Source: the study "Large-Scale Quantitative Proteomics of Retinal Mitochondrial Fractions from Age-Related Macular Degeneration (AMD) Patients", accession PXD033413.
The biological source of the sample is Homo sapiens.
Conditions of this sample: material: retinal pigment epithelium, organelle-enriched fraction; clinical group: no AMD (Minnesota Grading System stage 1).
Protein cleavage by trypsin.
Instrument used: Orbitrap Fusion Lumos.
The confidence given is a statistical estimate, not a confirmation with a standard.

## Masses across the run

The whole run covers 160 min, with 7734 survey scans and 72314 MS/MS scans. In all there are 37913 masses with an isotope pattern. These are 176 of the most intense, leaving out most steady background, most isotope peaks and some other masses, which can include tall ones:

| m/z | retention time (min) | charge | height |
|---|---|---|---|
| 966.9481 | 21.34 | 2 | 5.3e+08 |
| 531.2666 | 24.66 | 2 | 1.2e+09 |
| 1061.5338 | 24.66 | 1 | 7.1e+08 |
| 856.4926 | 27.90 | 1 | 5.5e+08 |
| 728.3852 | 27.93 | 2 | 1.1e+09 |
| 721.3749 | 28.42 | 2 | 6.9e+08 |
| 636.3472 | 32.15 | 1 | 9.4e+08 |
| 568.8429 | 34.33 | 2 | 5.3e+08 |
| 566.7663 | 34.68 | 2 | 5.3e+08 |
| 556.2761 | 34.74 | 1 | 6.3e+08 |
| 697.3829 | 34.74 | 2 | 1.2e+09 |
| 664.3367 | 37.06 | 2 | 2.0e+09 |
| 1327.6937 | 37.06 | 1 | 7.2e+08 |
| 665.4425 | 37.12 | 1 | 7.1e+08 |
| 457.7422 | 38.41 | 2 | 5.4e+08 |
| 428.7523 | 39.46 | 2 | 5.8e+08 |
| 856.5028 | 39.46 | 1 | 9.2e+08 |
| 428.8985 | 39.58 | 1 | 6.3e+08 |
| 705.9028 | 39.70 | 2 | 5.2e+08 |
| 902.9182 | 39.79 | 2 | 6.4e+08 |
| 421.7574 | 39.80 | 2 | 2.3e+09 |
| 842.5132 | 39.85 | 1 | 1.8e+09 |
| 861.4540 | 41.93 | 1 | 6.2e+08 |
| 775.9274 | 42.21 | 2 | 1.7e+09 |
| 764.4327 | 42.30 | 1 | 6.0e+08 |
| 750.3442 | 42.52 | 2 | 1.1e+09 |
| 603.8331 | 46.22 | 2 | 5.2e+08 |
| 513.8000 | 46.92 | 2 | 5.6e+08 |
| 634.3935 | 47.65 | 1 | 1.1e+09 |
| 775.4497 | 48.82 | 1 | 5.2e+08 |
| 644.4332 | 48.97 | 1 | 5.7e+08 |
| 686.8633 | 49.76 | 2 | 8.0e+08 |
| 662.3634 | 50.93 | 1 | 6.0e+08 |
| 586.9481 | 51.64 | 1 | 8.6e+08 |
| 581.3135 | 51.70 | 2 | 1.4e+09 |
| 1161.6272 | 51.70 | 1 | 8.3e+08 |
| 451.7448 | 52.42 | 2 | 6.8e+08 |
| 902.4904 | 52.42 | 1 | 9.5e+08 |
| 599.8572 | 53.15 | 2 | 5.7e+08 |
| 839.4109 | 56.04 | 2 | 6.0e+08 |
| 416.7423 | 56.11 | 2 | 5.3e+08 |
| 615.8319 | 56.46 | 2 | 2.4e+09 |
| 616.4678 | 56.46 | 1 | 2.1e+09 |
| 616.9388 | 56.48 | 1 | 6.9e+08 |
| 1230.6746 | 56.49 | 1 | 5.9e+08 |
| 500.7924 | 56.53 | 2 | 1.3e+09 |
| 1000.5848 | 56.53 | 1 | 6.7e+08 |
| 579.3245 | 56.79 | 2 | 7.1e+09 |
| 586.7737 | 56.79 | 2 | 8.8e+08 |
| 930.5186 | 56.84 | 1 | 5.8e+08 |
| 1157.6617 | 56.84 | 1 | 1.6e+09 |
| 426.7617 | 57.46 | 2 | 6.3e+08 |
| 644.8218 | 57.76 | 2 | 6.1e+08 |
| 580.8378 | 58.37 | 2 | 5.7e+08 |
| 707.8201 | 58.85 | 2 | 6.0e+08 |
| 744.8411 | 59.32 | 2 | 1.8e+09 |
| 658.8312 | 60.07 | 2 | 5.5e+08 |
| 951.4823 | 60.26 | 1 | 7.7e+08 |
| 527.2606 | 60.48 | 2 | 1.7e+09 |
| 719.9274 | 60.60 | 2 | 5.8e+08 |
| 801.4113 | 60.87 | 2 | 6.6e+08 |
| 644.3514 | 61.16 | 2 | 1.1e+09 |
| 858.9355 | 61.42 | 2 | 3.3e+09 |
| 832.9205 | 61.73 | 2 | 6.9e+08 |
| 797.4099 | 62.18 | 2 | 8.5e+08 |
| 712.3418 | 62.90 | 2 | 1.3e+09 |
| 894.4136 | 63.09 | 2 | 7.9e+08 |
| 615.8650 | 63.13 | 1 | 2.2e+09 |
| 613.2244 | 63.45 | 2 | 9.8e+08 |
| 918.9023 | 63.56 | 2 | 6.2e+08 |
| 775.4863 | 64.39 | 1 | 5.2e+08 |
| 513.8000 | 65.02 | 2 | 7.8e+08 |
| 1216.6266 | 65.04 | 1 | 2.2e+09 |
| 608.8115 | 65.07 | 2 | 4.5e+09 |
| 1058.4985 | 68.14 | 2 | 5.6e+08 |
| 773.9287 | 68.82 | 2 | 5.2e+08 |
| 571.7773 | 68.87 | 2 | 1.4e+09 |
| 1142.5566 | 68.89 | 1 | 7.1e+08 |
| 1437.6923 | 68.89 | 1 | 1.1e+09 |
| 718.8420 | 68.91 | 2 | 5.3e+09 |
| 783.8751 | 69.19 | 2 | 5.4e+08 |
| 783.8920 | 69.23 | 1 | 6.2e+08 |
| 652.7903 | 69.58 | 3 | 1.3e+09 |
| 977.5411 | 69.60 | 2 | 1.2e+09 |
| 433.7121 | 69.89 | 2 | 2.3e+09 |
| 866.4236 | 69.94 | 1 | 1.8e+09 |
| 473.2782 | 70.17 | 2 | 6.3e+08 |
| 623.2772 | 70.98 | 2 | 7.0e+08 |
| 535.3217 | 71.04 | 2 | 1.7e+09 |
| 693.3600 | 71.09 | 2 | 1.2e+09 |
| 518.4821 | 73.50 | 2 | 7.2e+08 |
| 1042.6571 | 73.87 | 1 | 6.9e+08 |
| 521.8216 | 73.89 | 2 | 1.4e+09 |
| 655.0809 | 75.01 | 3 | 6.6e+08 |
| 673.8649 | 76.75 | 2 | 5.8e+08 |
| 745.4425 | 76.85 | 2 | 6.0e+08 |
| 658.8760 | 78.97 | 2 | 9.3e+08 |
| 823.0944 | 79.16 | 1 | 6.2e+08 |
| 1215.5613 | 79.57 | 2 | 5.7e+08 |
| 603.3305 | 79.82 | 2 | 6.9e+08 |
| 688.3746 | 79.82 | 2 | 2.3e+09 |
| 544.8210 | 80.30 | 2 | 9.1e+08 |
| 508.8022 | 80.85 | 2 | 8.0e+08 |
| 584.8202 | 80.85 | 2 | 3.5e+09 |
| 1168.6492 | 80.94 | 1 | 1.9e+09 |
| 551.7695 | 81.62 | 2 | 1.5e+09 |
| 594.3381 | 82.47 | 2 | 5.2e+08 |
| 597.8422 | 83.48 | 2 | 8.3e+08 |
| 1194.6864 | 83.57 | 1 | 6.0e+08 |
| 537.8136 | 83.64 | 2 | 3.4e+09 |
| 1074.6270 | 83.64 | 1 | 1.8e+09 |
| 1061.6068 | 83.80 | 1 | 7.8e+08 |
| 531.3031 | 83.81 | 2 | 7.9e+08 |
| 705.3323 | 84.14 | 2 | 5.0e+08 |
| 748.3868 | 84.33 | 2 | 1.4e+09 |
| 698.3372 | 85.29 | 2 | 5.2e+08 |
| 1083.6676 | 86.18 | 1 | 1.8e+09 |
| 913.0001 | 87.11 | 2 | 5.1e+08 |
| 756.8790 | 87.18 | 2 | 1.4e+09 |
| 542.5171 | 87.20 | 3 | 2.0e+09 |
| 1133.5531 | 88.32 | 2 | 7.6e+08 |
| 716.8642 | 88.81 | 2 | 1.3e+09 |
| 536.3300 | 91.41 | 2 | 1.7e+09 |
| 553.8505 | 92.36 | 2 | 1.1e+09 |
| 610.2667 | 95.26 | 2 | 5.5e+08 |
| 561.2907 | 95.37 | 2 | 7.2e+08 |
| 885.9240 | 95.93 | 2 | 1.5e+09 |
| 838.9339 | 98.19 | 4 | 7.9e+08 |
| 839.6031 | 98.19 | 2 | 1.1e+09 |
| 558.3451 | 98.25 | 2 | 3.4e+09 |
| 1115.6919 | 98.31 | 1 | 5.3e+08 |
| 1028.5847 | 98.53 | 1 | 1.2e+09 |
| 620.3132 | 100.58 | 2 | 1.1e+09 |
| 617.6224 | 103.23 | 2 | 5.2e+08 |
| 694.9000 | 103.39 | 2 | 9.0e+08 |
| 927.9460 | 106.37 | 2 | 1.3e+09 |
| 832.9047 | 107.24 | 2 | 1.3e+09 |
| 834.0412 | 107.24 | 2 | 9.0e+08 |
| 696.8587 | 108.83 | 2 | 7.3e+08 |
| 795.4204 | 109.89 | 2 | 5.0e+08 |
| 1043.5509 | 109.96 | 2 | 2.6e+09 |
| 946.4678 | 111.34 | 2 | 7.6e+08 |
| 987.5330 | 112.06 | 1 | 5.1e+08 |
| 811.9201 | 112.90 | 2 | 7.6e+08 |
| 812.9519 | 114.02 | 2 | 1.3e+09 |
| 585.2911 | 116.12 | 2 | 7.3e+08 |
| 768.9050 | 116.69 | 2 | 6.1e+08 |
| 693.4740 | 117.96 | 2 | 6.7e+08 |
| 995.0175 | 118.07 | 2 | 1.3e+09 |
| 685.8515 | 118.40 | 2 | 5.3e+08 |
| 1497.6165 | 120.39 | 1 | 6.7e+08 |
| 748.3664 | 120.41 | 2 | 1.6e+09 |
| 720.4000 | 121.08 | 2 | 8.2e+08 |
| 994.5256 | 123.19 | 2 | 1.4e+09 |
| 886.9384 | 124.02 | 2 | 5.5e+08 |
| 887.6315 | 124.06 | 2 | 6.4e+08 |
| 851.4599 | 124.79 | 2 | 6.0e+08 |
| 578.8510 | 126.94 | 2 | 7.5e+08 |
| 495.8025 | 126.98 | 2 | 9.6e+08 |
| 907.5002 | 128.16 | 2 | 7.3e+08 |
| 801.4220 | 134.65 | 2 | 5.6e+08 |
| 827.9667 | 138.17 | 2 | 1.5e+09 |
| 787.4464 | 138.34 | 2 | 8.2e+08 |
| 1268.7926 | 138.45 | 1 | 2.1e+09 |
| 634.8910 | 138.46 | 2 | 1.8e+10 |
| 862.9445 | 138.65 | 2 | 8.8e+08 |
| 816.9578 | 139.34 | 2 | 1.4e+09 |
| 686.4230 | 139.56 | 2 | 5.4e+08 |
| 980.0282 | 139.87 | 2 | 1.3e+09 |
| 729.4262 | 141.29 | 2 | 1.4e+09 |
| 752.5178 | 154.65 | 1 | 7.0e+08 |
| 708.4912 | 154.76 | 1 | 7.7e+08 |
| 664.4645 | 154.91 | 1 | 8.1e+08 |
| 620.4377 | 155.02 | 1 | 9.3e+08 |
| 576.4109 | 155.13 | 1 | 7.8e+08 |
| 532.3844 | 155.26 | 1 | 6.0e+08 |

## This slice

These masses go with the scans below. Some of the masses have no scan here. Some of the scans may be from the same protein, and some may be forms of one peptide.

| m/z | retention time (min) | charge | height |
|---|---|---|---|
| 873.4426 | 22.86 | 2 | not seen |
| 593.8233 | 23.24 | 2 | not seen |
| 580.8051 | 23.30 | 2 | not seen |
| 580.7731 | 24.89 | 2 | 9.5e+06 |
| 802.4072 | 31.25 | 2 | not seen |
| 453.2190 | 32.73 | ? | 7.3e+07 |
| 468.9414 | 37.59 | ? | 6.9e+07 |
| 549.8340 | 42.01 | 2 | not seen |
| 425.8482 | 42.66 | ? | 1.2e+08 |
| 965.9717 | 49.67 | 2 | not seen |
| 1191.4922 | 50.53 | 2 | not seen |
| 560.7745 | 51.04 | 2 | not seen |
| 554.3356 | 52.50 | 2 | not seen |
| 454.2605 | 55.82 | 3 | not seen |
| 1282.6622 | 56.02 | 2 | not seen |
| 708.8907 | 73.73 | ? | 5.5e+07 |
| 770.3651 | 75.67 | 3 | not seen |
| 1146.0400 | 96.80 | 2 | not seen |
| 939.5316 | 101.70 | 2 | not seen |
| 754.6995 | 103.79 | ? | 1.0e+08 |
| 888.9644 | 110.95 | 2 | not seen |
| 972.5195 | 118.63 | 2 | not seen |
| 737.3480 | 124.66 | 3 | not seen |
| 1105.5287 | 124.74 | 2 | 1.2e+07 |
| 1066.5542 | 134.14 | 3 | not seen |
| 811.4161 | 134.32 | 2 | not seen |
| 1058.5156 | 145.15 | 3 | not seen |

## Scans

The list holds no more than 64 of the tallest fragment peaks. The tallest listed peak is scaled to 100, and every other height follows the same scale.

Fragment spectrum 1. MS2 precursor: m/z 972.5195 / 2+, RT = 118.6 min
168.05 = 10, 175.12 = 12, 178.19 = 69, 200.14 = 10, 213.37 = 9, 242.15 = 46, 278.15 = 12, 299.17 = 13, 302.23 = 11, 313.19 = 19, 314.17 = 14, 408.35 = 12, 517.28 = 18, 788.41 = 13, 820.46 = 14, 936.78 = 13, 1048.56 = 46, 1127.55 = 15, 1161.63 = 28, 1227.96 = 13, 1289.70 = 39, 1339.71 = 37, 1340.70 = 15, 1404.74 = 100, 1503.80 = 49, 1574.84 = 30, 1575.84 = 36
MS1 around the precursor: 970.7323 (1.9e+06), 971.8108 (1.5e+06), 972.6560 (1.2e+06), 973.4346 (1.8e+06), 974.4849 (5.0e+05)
Fragment assignments: {"b3": 242.15, "int QAV": 299.17, "int ALQ": 313.19, "y4": 517.28, "y6": 820.46, "y8": 1048.56, "y9": 1161.63, "y10": 1289.70, "y11": 1404.74, "y12": 1503.80, "y13": 1574.84, "y13 M+1": 1575.84}
Sequence: GALQAVDQLS(+27.99)LFRPLC(+57.02)K [0.85]
Protein: 2-hydroxyacyl-CoA lyase 2 (ILVBL, A1L0T0)

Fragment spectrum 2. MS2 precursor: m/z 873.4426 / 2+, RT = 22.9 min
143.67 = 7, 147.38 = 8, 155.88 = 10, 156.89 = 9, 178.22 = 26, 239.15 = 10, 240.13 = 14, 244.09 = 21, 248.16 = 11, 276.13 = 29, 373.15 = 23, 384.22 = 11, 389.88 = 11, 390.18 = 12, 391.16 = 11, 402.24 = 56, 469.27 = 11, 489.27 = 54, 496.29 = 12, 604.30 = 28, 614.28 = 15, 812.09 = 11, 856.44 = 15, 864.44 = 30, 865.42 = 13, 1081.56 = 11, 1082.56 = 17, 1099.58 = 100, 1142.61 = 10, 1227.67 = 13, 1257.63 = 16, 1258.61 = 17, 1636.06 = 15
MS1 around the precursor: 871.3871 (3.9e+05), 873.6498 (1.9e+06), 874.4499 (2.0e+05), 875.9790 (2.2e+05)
Fragment assignments: {"b2": 244.09, "y2": 248.16, "int FQ": 276.13, "b3-18": 373.15, "int NFQ": 390.18, "b3": 391.16, "y4": 402.24, "y5": 489.27, "y6": 604.30, "prec-18(2+)": 864.44, "y11-18": 1081.56, "y11-17": 1082.56, "y11": 1099.58, "y12": 1227.67, "b11": 1257.63}
Sequence: ENFQKPGNVKN(+0.98)SPGTK [0.98]
Protein: MICOS complex subunit MIC26 (APOO, Q9BUR5)

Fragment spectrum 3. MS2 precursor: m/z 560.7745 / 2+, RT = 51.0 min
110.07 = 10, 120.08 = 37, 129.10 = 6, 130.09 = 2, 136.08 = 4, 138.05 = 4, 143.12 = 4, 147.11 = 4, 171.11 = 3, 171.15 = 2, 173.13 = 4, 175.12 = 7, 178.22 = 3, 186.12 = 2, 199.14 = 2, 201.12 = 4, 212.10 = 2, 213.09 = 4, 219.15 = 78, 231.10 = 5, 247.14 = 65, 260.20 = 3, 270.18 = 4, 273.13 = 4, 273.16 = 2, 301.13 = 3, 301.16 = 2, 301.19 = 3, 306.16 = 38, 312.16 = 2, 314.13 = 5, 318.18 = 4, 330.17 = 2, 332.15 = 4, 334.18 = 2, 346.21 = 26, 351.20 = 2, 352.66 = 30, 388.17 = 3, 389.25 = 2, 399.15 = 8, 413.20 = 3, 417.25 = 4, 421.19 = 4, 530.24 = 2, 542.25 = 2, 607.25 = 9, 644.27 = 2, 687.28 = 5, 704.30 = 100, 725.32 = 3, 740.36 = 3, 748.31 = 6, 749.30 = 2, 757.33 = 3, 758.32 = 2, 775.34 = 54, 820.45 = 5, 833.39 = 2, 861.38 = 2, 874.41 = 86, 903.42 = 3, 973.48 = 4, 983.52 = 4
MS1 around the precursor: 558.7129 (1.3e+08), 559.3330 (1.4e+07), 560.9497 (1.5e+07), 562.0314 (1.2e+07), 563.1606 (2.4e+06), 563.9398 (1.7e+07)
Fragment assignments: {"immonium F": 120.08, "int VA-28": 143.12, "int VA": 171.11, "int VV-28": 171.15, "y1": 175.12, "int VV": 199.14, "a2": 219.15, "b2": 247.14, "int VVA": 270.18, "y2": 306.16, "b3": 346.21, "y6(2+)": 352.66, "y7(2+)": 388.17, "a4": 389.25, "int PGED": 399.15, "b4": 417.25, "y3": 421.19, "y5": 607.25, "y6-17": 687.28, "y6": 704.30, "y7-18": 757.33, "y7": 775.34, "y8": 874.41, "y9": 973.48}
Sequence: FVVAPGEDMR [0.99]
Protein: Thiol S-methyltransferase TMT1B (TMT1B, Q6UX53)

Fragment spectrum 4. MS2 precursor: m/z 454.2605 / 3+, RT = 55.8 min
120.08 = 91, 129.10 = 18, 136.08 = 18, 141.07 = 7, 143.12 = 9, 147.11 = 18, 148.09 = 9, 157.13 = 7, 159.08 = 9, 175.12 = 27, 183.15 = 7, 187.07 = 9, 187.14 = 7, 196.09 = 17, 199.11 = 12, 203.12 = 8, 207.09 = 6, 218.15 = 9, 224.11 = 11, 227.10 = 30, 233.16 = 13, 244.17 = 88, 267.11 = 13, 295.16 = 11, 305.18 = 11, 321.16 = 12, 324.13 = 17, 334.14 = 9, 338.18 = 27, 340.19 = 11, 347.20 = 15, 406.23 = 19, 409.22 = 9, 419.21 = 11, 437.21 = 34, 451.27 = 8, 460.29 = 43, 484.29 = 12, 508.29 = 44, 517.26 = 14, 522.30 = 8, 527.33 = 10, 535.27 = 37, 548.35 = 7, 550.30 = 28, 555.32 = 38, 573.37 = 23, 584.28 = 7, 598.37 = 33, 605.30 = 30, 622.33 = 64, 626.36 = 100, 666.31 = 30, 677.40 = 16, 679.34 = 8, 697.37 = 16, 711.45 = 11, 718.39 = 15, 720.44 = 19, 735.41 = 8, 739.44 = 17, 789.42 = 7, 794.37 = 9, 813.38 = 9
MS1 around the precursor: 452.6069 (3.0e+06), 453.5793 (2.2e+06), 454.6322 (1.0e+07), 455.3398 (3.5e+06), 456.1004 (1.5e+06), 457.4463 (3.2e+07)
Fragment assignments: {"immonium Y": 136.08, "y1": 175.12, "y2-17": 321.16, "y2": 338.18, "y3": 451.27, "b4": 484.29, "y4": 508.29, "a5": 527.33, "b5": 555.32, "a6": 598.37, "y5-17": 605.30, "y5": 622.33, "b6": 626.36, "a7": 711.45, "y6-17": 718.39, "y6": 735.41, "b7": 739.44, "y7-17": 789.42}
Sequence: LRDVAALNGLYR [0.99]
Protein: ER membrane protein complex subunit 10 (EMC10, Q5UCC4)
Further peaks fit a co-eluting peptide: EHGLIFMETSAK, 3+, precursor 454.89. Ions: y1 147.11, y2 218.15, b2 267.11, y3 305.18, b3 324.13, y4 406.23, b4 437.21, y5 535.27, b5 550.30, y6 666.31, b6 697.37, y7 813.38

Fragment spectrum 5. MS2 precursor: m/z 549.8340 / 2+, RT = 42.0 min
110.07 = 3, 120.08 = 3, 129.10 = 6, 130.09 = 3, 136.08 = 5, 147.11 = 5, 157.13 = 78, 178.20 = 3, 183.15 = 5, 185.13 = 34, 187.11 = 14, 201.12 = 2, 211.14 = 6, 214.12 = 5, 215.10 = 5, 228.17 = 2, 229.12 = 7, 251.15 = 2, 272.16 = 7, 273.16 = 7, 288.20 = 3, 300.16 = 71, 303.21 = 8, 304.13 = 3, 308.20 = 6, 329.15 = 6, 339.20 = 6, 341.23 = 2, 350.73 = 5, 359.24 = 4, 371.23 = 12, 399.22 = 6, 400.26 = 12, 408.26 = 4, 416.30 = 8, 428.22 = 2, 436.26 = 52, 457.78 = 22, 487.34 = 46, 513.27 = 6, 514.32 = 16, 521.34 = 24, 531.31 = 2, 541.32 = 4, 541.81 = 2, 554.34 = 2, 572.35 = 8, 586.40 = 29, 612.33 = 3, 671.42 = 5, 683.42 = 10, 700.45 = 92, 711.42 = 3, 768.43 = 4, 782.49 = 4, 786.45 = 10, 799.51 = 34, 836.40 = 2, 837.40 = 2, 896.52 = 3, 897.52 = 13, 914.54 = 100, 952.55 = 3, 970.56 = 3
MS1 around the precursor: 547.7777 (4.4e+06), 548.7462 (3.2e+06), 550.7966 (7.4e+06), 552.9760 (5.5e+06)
Fragment assignments: {"y1-18": 129.10, "y1-17": 130.09, "y1": 147.11, "a2": 157.13, "b2": 185.13, "int DV-28": 187.11, "int LD-28": 201.12, "int VN": 214.12, "int DV": 215.10, "int LD": 229.12, "a3": 272.16, "b3": 300.16, "y2": 303.21, "int DVN": 329.15, "int ALR": 341.23, "y6(2+)": 350.73, "a4": 371.23, "b4": 399.22, "y7(2+)": 400.26, "y3": 416.30, "int DVNV": 428.22, "y8(2+)": 457.78, "y4": 487.34, "b5": 513.27, "y9(2+)": 514.32, "prec-17(2+)": 541.32, "y5": 586.40, "b6": 612.33, "y6-17": 683.42, "y6": 700.45, "y7-17": 782.49, "y7": 799.51, "y8-18": 896.52, "y8-17": 897.52, "y8": 914.54, "b9": 952.55}
Sequence: ALDVNVALRK [0.99]
Protein: Retinol-binding protein 1 (RBP1, P09455)

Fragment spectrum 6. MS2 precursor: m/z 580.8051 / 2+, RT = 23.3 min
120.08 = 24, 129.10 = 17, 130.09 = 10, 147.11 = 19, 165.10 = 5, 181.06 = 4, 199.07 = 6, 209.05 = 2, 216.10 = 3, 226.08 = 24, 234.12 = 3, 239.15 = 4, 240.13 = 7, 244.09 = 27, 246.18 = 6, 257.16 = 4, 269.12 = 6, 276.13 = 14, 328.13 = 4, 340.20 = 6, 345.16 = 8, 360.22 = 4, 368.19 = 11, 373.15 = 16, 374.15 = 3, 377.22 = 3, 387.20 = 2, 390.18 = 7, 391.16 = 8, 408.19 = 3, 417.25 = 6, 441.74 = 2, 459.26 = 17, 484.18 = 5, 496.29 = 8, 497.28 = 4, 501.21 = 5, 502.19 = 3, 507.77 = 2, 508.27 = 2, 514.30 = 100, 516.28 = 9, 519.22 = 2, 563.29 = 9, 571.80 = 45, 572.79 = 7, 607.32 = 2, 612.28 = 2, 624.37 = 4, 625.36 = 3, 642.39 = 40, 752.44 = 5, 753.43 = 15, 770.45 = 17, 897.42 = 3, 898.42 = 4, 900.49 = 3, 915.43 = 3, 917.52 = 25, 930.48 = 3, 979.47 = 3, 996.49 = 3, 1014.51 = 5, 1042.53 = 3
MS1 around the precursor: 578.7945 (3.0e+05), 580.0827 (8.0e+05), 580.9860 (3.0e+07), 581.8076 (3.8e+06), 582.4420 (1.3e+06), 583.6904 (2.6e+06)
Relative to scan 2, the neutral mass is about 585.27 Da lighter. The peaks in common include scan 2's b2 and b3. Moved by the same mass: that scan's y11 to 514.30 (y5 here), y12 to 642.39 (y6 here).
Fragment assignments: {"immonium F": 120.08, "y1-18": 129.10, "y1-17": 130.09, "y1": 147.11, "a2": 216.10, "b2-18": 226.08, "b2": 244.09, "y2": 246.18, "int QK": 257.16, "int PGN": 269.12, "int FQ": 276.13, "y3": 360.22, "int PGNV": 368.19, "b3-18": 373.15, "y7-17(2+)": 377.22, "int NFQ": 390.18, "b3": 391.16, "y4": 417.25, "y8(2+)": 459.26, "y5-17": 497.28, "b4-18": 501.21, "b4-17": 502.19, "y9-17(2+)": 507.77, "y9-17(2+) M+1": 508.27, "y5": 514.30, "y9(2+)": 516.28, "b4": 519.22, "prec-18(2+)": 571.80, "y6-17": 625.36, "y6": 642.39, "y7-17": 753.43, "y7": 770.45, "b8-18": 897.42, "b8-18 M+1": 898.42, "y8-17": 900.49, "b8": 915.43, "y8": 917.52, "b9-18": 996.49, "b9": 1014.51}
Sequence: ENFQKPGNVK [0.99]
Protein: MICOS complex subunit MIC26 (APOO, Q9BUR5)

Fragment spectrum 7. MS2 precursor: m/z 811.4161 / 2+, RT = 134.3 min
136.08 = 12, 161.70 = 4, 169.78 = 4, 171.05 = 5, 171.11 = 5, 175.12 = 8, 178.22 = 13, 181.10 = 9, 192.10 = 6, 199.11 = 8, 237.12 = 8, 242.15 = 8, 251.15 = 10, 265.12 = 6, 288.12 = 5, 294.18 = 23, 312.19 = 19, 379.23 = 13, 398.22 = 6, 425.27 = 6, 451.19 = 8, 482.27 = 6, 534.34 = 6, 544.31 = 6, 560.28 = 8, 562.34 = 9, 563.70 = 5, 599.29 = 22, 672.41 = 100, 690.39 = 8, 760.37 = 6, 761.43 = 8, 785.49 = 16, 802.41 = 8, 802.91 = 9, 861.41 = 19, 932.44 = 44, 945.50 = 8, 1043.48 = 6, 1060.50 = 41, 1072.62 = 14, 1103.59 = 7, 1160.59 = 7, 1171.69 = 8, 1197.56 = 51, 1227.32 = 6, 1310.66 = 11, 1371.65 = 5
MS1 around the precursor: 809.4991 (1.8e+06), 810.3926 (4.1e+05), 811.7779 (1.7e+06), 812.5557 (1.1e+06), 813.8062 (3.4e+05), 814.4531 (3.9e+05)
Fragment assignments: {"a2": 171.11, "y1": 175.12, "b2-18": 181.10, "b2": 199.11, "int LH": 251.15, "b3-18": 294.18, "b3": 312.19, "b4": 425.27, "a5": 534.34, "y4": 560.28, "b5": 562.34, "y10(2+)": 599.29, "b6": 690.39, "y6": 760.37, "b7": 761.43, "prec-18(2+)": 802.41, "prec-17(2+)": 802.91, "y7": 861.41, "y8": 932.44, "y9-17": 1043.48, "y9": 1060.50, "y10": 1197.56, "y11": 1310.66}
Sequence: PTLLHQATAEQQER [0.99]
Protein: Isoform 2 of Peroxisomal acyl-coenzyme A oxidase 1 (ACOX1, Q15067-2) (or a close relative)

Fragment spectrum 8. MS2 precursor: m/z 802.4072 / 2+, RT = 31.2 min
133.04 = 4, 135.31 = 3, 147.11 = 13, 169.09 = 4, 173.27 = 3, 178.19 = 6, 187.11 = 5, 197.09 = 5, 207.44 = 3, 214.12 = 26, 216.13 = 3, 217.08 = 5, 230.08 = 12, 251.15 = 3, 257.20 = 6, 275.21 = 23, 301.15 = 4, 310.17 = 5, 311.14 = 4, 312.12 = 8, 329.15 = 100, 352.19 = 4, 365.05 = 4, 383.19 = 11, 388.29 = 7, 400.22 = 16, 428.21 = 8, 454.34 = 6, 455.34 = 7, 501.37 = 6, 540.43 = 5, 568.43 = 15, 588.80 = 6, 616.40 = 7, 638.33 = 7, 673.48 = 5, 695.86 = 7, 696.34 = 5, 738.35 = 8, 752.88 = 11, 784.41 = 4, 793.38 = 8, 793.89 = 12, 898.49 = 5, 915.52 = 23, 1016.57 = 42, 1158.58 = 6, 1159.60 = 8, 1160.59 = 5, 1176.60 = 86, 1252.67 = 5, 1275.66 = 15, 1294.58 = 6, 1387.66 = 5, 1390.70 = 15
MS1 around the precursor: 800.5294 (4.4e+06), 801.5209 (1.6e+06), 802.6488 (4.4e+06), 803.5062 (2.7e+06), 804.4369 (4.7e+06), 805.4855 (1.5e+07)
Fragment assignments: {"immonium C(cam)": 133.04, "y1": 147.11, "b2-17": 197.09, "b2": 214.12, "int ND": 230.08, "y2-18": 257.20, "y2": 275.21, "a3": 301.15, "b3-18": 311.14, "b3-17": 312.12, "b3": 329.15, "y3": 388.29, "a4": 400.22, "b4": 428.21, "y4": 501.37, "y10(2+)": 588.80, "y5": 616.40, "y11(2+)": 638.33, "y12(2+)": 695.86, "y13(2+)": 752.88, "prec-17(2+)": 793.89, "y8-17": 898.49, "y8": 915.52, "y9": 1016.57, "y10-18": 1158.58, "y10-17": 1159.60, "y10": 1176.60, "y11": 1275.66, "y12": 1390.70}
Sequence: VNDVC(+57.02)TNGQDLIKK [0.99]
Protein: Spectrin alpha chain, non-erythrocytic 1 (SPTAN1, Q13813)

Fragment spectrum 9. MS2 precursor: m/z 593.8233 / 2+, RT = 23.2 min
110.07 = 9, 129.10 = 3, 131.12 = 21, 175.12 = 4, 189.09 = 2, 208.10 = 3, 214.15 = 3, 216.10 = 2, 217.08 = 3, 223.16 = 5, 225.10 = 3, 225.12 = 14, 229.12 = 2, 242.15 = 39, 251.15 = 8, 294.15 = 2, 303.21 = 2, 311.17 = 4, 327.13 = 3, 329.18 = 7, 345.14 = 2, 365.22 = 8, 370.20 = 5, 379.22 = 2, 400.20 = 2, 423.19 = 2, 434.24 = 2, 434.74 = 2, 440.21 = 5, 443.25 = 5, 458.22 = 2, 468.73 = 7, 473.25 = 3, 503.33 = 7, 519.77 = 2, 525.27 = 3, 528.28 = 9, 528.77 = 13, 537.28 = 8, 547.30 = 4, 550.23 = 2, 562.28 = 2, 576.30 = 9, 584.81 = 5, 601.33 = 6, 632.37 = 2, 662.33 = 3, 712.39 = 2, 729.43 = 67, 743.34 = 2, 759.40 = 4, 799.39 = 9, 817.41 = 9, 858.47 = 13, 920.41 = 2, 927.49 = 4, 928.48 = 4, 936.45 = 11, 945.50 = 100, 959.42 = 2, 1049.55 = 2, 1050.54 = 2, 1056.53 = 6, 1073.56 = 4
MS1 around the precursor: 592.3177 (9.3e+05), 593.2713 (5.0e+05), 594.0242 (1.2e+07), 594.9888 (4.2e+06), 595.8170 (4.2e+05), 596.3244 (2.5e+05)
Fragment assignments: {"y1-18": 129.10, "int SE-28": 189.09, "a2": 214.15, "int QS": 216.10, "int SE": 217.08, "b2-17": 225.12, "b2": 242.15, "y2": 303.21, "b3-18": 311.17, "int QSE-18": 327.13, "b3": 329.18, "int QSE": 345.14, "y6(2+)": 365.22, "b4-18": 440.21, "b4": 458.22, "y8(2+)": 473.25, "y4": 503.33, "y9-18(2+)": 528.28, "y9-17(2+)": 528.77, "y9(2+)": 537.28, "prec-18(2+)": 584.81, "y5": 632.37, "y6-17": 712.39, "y6": 729.43, "y7": 858.47, "y8-18": 927.49, "y8": 945.50, "y9-17": 1056.53, "y9": 1073.56}
Sequence: LQSEPESIRK [0.99]
Protein: Clathrin light chain A (CLTA, P09496)

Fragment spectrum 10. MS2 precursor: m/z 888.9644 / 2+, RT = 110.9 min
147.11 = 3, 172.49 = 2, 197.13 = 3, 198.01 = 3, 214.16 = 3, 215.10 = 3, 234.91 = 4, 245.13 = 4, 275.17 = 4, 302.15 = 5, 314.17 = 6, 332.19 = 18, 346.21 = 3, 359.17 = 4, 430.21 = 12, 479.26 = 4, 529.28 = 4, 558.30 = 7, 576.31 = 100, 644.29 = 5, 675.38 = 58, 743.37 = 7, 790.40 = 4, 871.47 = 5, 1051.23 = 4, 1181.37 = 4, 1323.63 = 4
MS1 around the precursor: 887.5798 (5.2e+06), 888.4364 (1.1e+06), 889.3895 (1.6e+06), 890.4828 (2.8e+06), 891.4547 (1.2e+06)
Fragment assignments: nothing assigned
Sequence: none found

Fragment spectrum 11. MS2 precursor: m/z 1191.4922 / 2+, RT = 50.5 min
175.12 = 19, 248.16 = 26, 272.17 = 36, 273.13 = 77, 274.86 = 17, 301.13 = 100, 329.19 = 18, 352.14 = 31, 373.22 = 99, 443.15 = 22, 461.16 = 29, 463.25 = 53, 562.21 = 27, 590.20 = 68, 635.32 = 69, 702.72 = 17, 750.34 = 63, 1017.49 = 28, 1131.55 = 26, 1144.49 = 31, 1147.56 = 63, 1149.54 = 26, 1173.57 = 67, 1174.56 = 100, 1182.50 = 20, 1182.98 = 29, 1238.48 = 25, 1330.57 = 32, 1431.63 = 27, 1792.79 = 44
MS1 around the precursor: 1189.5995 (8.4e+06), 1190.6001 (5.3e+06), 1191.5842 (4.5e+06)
Fragment assignments: {"y2": 248.16, "a2": 273.13, "b2": 301.13, "b3-18": 443.15, "b3": 461.16, "y4": 463.25, "a4": 562.21, "b4": 590.20, "y9": 1144.49, "prec-18(2+)": 1182.50, "prec-17(2+)": 1182.98, "b9": 1238.48, "y10": 1330.57, "y11": 1431.63, "y14": 1792.79}
Sequence: HYC(+57.02)EPYTTWC(+57.02)QETYSQTK [0.90]
Protein: MICOS complex subunit MIC26 (APOO, Q9BUR5)

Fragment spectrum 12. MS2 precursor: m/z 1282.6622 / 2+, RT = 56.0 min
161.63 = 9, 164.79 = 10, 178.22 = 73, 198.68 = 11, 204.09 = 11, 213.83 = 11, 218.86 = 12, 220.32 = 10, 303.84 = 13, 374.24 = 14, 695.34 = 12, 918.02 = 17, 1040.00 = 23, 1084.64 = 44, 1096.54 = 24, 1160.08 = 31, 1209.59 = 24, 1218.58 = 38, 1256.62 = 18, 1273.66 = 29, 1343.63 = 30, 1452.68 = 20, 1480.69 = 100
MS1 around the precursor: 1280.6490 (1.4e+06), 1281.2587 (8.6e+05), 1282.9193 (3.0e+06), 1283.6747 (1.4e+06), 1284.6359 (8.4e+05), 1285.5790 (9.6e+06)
Fragment assignments: {"y3": 374.24, "y10": 1084.64, "b21(2+)": 1160.08, "b22(2+)": 1209.59, "b11": 1256.62, "prec-18(2+)": 1273.66, "b12": 1343.63, "b13": 1480.69}
Sequence: ALC(+57.02)AEADRLQQSHPLSATQIQVK [0.90]
Protein: Spectrin alpha chain, non-erythrocytic 1 (SPTAN1, Q13813)

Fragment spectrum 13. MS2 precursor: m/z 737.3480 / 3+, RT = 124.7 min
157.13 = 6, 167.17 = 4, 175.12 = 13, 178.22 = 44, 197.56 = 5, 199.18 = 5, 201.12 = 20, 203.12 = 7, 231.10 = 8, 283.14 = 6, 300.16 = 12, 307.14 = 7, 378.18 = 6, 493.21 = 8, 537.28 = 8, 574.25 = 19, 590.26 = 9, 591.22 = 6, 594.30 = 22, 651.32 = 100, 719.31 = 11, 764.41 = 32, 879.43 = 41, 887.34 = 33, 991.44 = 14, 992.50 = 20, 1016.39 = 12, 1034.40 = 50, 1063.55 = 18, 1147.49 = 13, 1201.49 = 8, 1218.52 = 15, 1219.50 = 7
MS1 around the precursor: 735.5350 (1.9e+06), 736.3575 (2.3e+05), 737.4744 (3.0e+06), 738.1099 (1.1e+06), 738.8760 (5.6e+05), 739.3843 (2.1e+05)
Fragment assignments: {"y1": 175.12, "int TE": 231.10, "int ALD": 300.16, "y4": 537.28, "y5": 594.30, "y6": 651.32, "y7": 764.41, "y8": 879.43, "b9": 887.34, "y9": 992.50, "b10-18": 1016.39, "b10": 1034.40, "y10": 1063.55, "b11": 1147.49, "b12-17": 1201.49, "b12": 1218.52}
Sequence: TPDGTENGDFLALDLGGTNFR [0.99]
Protein: Hexokinase-1 (HK1, P19367)

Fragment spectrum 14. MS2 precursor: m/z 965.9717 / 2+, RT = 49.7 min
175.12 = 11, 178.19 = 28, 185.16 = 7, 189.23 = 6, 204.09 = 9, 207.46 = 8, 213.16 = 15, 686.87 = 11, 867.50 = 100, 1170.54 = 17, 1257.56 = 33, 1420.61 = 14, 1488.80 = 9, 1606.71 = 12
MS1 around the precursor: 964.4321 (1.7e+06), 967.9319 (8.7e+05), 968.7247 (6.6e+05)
Fragment assignments: {"y1": 175.12, "a2": 185.16, "b2": 213.16, "y11": 1257.56, "y12": 1420.61}
Sequence: IVIGQYSSGPSETNHWR [0.90]
Protein: Synaptotagmin-17 (SYT17, Q9BSW7)

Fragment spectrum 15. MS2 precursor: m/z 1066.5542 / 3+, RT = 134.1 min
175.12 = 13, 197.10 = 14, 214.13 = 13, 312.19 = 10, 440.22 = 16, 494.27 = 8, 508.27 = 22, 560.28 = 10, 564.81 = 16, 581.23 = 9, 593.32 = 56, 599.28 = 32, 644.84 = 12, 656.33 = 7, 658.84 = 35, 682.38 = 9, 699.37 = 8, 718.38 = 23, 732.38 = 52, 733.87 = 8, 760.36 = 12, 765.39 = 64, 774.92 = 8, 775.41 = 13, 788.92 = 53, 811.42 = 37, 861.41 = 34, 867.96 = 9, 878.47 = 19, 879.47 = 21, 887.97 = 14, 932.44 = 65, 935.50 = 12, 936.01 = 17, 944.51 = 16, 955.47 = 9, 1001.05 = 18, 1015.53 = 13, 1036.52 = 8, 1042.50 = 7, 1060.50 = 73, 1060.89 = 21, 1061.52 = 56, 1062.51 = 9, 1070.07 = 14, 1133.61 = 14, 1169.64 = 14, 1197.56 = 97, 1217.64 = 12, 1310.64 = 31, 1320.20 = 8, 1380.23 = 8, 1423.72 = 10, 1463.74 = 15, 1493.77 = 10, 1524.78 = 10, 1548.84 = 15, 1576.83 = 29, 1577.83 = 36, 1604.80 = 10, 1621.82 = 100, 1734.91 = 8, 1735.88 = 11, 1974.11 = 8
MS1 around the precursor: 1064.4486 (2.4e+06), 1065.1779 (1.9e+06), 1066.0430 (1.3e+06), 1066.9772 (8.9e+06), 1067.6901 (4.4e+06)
Against scan 7, this peptide measures about 1575.82 Da heavier. Recurring here: that scan's y4, y6, y7, y8, y9, y10, y10(2+) and y11.
Fragment assignments: {"y1": 175.12, "b2-17": 197.10, "b2": 214.13, "int LPT": 312.19, "b4": 440.22, "b9(2+)": 508.27, "y4": 560.28, "b10(2+)": 564.81, "b11(2+)": 593.32, "y10(2+)": 599.28, "b12(2+)": 658.84, "b13(2+)": 732.38, "y6": 760.36, "b7": 765.39, "b14(2+)": 788.92, "y14(2+)": 811.42, "y7": 861.41, "y15(2+)": 867.96, "b8": 878.47, "b8 M+1": 879.47, "b16(2+)": 887.97, "y8": 932.44, "b17-18(2+)": 935.50, "b17-18(2+) M+1": 936.01, "b17(2+)": 944.51, "b18(2+)": 1001.05, "b9": 1015.53, "y9-18": 1042.50, "y9": 1060.50, "prec-17(3+)": 1060.89, "b20(2+)": 1133.61, "y10": 1197.56, "y11": 1310.64, "y12": 1423.72, "b13": 1463.74, "y13": 1524.78, "a14": 1548.84, "b14": 1576.83, "b14 M+1": 1577.83, "y14-17": 1604.80, "y14": 1621.82, "y15": 1734.91}
Sequence: GRPEPLDLHLGMFLPTLLHQATAEQQER [0.99]
Protein: Isoform 2 of Peroxisomal acyl-coenzyme A oxidase 1 (ACOX1, Q15067-2) (or a close relative)

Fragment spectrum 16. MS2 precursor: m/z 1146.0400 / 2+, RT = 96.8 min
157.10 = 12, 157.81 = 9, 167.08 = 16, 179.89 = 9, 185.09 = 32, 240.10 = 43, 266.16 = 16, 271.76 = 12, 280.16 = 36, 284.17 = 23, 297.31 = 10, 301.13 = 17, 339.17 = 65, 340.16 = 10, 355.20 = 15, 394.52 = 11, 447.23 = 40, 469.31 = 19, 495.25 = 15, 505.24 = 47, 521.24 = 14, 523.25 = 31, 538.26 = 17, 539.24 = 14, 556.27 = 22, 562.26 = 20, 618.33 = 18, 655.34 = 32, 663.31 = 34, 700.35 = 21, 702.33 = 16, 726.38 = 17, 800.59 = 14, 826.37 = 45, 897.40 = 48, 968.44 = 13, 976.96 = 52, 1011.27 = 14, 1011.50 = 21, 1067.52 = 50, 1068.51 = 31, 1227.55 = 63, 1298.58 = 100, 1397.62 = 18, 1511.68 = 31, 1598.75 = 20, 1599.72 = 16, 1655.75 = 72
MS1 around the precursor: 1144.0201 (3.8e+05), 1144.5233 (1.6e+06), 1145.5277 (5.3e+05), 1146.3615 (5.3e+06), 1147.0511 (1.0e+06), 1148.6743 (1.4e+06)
Fragment assignments: {"int PS-28": 157.10, "int PS-18": 167.08, "int PS": 185.09, "b2": 240.10, "y2-18": 266.16, "y2": 284.17, "int YH": 301.13, "b3": 339.17, "int PSLG": 355.20, "y3": 447.23, "b5-18": 505.24, "b5": 523.25, "int PSLGSN": 556.27, "y4": 562.26, "b6-18": 618.33, "y5": 663.31, "y6": 826.37, "y7": 897.40, "y18-17(2+)": 968.44, "y18(2+)": 976.96, "y9": 1067.52, "y10": 1227.55, "y11": 1298.58, "y13": 1511.68, "y14": 1598.75, "y15": 1655.75}
Sequence: (-18.01)-EQVPSLGSNVAC(+57.02)GLAYTDYHK [0.75]
Protein: 2-hydroxyacyl-CoA lyase 2 (ILVBL, A1L0T0), if the peptide is right

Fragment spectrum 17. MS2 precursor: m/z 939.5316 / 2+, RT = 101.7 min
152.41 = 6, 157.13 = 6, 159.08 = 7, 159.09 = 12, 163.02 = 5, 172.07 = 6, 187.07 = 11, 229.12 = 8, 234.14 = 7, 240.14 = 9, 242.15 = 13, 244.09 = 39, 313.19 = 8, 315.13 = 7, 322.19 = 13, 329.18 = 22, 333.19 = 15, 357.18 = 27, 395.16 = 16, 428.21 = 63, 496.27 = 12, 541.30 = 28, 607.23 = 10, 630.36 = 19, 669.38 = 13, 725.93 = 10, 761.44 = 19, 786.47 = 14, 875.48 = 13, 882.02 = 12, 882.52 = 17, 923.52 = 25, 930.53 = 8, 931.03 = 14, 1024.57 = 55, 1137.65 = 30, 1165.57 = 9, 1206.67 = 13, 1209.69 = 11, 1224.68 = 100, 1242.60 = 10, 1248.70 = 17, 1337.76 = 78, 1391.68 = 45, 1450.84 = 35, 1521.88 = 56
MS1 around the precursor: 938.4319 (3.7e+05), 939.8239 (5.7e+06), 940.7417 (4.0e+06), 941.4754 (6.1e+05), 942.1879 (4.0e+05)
Fragment assignments: {"a2": 159.08, "immonium W": 159.09, "b2": 187.07, "int AGI": 242.15, "b3": 244.09, "int AGIA": 313.19, "a4": 329.18, "y2": 333.19, "b4": 357.18, "b5": 428.21, "b6": 541.30, "y5": 630.36, "y11(2+)": 669.38, "y12(2+)": 725.93, "y13(2+)": 761.44, "y6": 786.47, "y16(2+)": 882.02, "y16(2+) M+1": 882.52, "y7": 923.52, "prec-18(2+)": 930.53, "prec-17(2+)": 931.03, "y8": 1024.57, "y9": 1137.65, "y10-18": 1206.67, "y10": 1224.68, "b12": 1248.70, "y11": 1337.76, "y12": 1450.84, "y13": 1521.88}
Sequence: DAGIALLSITHRPSLWK [0.99]
Protein: ATP-binding cassette sub-family D member 1 (ABCD1, P33897)

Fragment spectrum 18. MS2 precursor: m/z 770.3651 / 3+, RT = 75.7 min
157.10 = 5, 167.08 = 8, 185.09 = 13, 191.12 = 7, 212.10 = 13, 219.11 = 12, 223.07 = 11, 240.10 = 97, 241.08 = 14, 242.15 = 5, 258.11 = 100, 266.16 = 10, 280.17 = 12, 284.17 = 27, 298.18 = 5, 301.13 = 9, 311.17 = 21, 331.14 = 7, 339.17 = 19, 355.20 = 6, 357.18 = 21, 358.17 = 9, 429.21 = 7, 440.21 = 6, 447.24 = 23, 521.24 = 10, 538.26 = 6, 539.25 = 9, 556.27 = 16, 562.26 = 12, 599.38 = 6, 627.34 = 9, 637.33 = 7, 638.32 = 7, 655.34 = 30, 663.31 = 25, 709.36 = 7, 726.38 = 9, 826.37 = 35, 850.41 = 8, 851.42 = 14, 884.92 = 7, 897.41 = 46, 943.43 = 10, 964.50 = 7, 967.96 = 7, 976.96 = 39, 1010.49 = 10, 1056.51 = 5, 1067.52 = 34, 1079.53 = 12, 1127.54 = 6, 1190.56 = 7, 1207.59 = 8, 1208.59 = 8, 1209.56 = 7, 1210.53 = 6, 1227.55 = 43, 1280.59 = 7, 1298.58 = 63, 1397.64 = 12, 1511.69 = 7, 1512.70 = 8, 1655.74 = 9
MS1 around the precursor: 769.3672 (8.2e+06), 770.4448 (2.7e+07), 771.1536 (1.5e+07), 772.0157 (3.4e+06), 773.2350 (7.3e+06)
Fragment assignments: {"int PS-28": 157.10, "int PS-18": 167.08, "int PS": 185.09, "b2-18": 240.10, "b2-17": 241.08, "int GLA": 242.15, "b2": 258.11, "y2-18": 266.16, "int PSL-18": 280.17, "y2": 284.17, "int PSL": 298.18, "int YH": 301.13, "int VAC(+57.02)": 331.14, "b3-18": 339.17, "int PSLG": 355.20, "b3": 357.18, "int GSNV": 358.17, "y3": 447.24, "int PSLGSN": 556.27, "y4": 562.26, "y5": 663.31, "y6": 826.37, "y16(2+)": 884.92, "y7": 897.41, "y18-18(2+)": 967.96, "y18(2+)": 976.96, "y8": 1010.49, "y9": 1067.52, "y10": 1227.55, "y11": 1298.58, "y12": 1397.64, "y13": 1511.69, "y13 M+1": 1512.70, "y15": 1655.74}
Sequence: EQVPSLGSNVAC(+57.02)GLAYTDYHK [0.99]
Protein: 2-hydroxyacyl-CoA lyase 2 (ILVBL, A1L0T0)

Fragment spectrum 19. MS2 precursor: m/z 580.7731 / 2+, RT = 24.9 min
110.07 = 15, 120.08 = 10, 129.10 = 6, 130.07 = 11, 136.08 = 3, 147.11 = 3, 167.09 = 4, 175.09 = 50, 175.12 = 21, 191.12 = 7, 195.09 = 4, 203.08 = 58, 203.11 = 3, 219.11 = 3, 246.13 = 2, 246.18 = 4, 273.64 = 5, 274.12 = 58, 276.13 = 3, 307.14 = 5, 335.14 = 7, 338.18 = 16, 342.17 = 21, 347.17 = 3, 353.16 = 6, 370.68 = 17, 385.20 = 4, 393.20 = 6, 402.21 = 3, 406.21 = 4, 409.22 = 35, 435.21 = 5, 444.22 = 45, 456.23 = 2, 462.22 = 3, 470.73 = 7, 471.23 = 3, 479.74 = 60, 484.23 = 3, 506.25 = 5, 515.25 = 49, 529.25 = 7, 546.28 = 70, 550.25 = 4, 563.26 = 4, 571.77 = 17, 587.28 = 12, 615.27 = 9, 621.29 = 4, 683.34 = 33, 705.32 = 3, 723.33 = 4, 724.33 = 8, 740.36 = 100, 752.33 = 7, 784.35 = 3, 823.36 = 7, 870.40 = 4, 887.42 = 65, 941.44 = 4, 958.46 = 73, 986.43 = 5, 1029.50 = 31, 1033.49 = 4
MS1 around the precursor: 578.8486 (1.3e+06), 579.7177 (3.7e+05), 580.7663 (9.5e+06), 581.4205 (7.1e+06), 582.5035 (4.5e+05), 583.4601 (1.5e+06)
Fragment assignments: {"immonium H": 110.07, "immonium F": 120.08, "immonium Y": 136.08, "int GH-28": 167.09, "a2": 175.09, "y1": 175.12, "int AF-28": 191.12, "int GH": 195.09, "b2": 203.08, "int AF": 219.11, "a3": 246.13, "b3": 274.12, "int AFG": 276.13, "y2": 338.18, "y5(2+)": 342.17, "int AAFG": 347.17, "y6(2+)": 370.68, "y3": 409.22, "y7(2+)": 444.22, "y8-17(2+)": 471.23, "y8(2+)": 479.74, "y9(2+)": 515.25, "y4-17": 529.25, "y4": 546.28, "prec-18(2+)": 571.77, "a6": 587.28, "b6": 615.27, "y5": 683.34, "y6-17": 723.33, "a7": 724.33, "y6": 740.36, "b7": 752.33, "b8": 823.36, "y7-17": 870.40, "y7": 887.42, "y8-17": 941.44, "y8": 958.46, "b9": 986.43, "y9": 1029.50}
Sequence: MAAFGHHAYR [0.99]
Protein: Long-chain fatty acid transport protein 1 (SLC27A1, Q6PCB7)

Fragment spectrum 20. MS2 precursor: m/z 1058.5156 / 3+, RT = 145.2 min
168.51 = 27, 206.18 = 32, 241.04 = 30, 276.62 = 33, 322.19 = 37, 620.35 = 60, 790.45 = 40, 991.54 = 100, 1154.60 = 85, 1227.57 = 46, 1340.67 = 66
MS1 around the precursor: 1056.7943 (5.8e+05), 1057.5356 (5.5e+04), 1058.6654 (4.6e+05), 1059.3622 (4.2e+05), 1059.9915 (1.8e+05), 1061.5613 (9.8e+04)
Fragment assignments: {"y2": 322.19, "y5": 620.35, "y7": 790.45, "y9": 991.54, "y10": 1154.60, "y12": 1340.67}
Sequence: LALVDAGTGEC(+57.02)WTFAQLDAYSNAVANLFR [0.60]
Protein: Long-chain fatty acid transport protein 1 (SLC27A1, Q6PCB7), if the peptide is right

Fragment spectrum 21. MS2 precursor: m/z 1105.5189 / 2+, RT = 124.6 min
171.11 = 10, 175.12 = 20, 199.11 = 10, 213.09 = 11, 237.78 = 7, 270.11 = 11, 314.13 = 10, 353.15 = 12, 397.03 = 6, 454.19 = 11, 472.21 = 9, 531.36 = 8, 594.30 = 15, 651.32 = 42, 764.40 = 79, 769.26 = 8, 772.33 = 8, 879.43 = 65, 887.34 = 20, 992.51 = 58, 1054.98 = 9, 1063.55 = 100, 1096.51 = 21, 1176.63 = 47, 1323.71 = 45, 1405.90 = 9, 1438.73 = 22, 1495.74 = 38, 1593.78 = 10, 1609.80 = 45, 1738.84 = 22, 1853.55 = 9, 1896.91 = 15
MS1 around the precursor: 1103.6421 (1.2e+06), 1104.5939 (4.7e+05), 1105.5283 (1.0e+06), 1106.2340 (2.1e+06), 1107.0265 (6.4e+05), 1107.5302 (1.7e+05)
Same neutral mass as scan 13, in a different charge state and at about the same time. Recurring here: scan 13's b9, y1, y5, y6, y7, y8, y9 and y10.
Fragment assignments: {"a2": 171.11, "y1": 175.12, "b2": 199.11, "int PD": 213.09, "int PDG": 270.11, "b3": 314.13, "b4-18": 353.15, "b5-18": 454.19, "b5": 472.21, "y5": 594.30, "y6": 651.32, "y7": 764.40, "y8": 879.43, "b9": 887.34, "y9": 992.51, "y10": 1063.55, "prec-18(2+)": 1096.51, "y11": 1176.63, "y12": 1323.71, "y13": 1438.73, "y14": 1495.74, "y15": 1609.80, "y16": 1738.84, "y18": 1896.91}
Sequence: TPDGTENGDFLALDLGGTNFR [0.99]
Protein: Hexokinase-1 (HK1, P19367)

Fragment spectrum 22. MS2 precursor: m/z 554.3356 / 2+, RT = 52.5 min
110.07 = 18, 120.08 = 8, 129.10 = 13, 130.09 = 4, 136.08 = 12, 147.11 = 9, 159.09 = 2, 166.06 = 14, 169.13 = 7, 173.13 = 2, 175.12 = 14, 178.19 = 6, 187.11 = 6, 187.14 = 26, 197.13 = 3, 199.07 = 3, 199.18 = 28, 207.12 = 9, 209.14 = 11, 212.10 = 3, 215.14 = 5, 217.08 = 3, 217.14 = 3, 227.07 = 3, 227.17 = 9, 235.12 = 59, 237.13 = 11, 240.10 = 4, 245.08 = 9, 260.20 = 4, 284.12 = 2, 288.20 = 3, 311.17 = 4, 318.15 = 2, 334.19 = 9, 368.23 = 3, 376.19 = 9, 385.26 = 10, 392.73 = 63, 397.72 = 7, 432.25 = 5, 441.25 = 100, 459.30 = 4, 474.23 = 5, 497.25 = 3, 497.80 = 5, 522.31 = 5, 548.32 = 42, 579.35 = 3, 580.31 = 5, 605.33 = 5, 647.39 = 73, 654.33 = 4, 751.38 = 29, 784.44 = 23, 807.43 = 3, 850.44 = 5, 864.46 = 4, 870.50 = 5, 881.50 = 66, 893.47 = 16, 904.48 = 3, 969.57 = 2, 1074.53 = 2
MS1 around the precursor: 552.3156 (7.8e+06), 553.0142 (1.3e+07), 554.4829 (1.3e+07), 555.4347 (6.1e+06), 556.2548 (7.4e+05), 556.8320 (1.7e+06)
Fragment assignments: {"immonium H": 110.07, "immonium Y": 136.08, "y1": 175.12, "a2": 199.18, "int PH-28": 207.12, "int HV-28": 209.14, "b2": 227.17, "int PH": 235.12, "int HV": 237.13, "y2": 288.20, "int PHV": 334.19, "y3-17": 368.23, "y3": 385.26, "y6(2+)": 392.73, "y7(2+)": 441.25, "int PHVY": 497.25, "y8(2+)": 497.80, "y4": 548.32, "y5": 647.39, "y6": 784.44, "y7-17": 864.46, "y7": 881.50}
Sequence: ILPHVYPIR [0.99]
Protein: Long-chain fatty acid transport protein 1 (SLC27A1, Q6PCB7)

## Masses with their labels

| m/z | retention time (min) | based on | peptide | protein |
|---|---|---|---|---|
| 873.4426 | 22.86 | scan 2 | ENFQKPGNVKN(+0.98)SPGTK | APOO |
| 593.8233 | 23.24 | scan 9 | LQSEPESIRK | CLTA |
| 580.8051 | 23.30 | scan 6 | ENFQKPGNVK | APOO |
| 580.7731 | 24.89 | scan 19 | MAAFGHHAYR | SLC27A1 |
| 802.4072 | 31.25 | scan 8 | VNDVC(+57.02)TNGQDLIKK | SPTAN1 |
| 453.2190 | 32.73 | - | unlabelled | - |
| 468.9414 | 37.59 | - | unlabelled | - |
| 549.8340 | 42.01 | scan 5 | ALDVNVALRK | RBP1 |
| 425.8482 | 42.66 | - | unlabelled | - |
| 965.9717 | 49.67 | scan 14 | IVIGQYSSGPSETNHWR | SYT17 |
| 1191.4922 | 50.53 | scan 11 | HYC(+57.02)EPYTTWC(+57.02)QETYSQTK | APOO |
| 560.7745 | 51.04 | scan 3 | FVVAPGEDMR | TMT1B |
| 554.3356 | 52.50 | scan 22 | ILPHVYPIR | SLC27A1 |
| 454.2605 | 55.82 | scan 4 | LRDVAALNGLYR | EMC10 |
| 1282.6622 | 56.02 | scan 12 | ALC(+57.02)AEADRLQQSHPLSATQIQVK | SPTAN1 |
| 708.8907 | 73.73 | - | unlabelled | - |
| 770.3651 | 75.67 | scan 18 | EQVPSLGSNVAC(+57.02)GLAYTDYHK | ILVBL |
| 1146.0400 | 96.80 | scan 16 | (-18.01)-EQVPSLGSNVAC(+57.02)GLAYTDYHK (uncertain) | ILVBL, if the peptide is right |
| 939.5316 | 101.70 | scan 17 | DAGIALLSITHRPSLWK | ABCD1 |
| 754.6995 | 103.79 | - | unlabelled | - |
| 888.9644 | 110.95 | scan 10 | unlabelled | - |
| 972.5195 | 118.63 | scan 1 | GALQAVDQLS(+27.99)LFRPLC(+57.02)K | ILVBL |
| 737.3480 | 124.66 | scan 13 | TPDGTENGDFLALDLGGTNFR | HK1 |
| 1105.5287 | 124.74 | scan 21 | TPDGTENGDFLALDLGGTNFR | HK1 |
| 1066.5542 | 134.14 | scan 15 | GRPEPLDLHLGMFLPTLLHQATAEQQER | ACOX1 (or a close relative) |
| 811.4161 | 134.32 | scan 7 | PTLLHQATAEQQER | ACOX1 (or a close relative) |
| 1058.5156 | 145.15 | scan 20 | LALVDAGTGEC(+57.02)WTFAQLDAYSNAVANLFR (uncertain) | SLC27A1, if the peptide is right |

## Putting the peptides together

- Scans 1 and 18: 2 peptides of 2-hydroxyacyl-CoA lyase 2 (ILVBL, A1L0T0). These scans cover residues 158-174 and 557-577 of its 632 residues. Scan 16 may belong here too.
- Scans 2, 6 and 11: 3 peptides of MICOS complex subunit MIC26 (APOO, Q9BUR5). These scans cover residues 69-86 and 183-198 of its 198 residues.
- Scans 7 and 15: 2 peptides of Isoform 2 of Peroxisomal acyl-coenzyme A oxidase 1 (ACOX1, Q15067-2). These scans cover residues 95-122 of its 660 residues. Each could also come from a close relative.
- Scans 8 and 12: 2 peptides of Spectrin alpha chain, non-erythrocytic 1 (SPTAN1, Q13813). These scans cover residues 313-335 and 1926-1939 of its 2472 residues.
- Scans 19 and 22: 2 peptides of Long-chain fatty acid transport protein 1 (SLC27A1, Q6PCB7). These scans cover residues 269-278 and 412-420 of its 646 residues. Scan 20 may belong here too.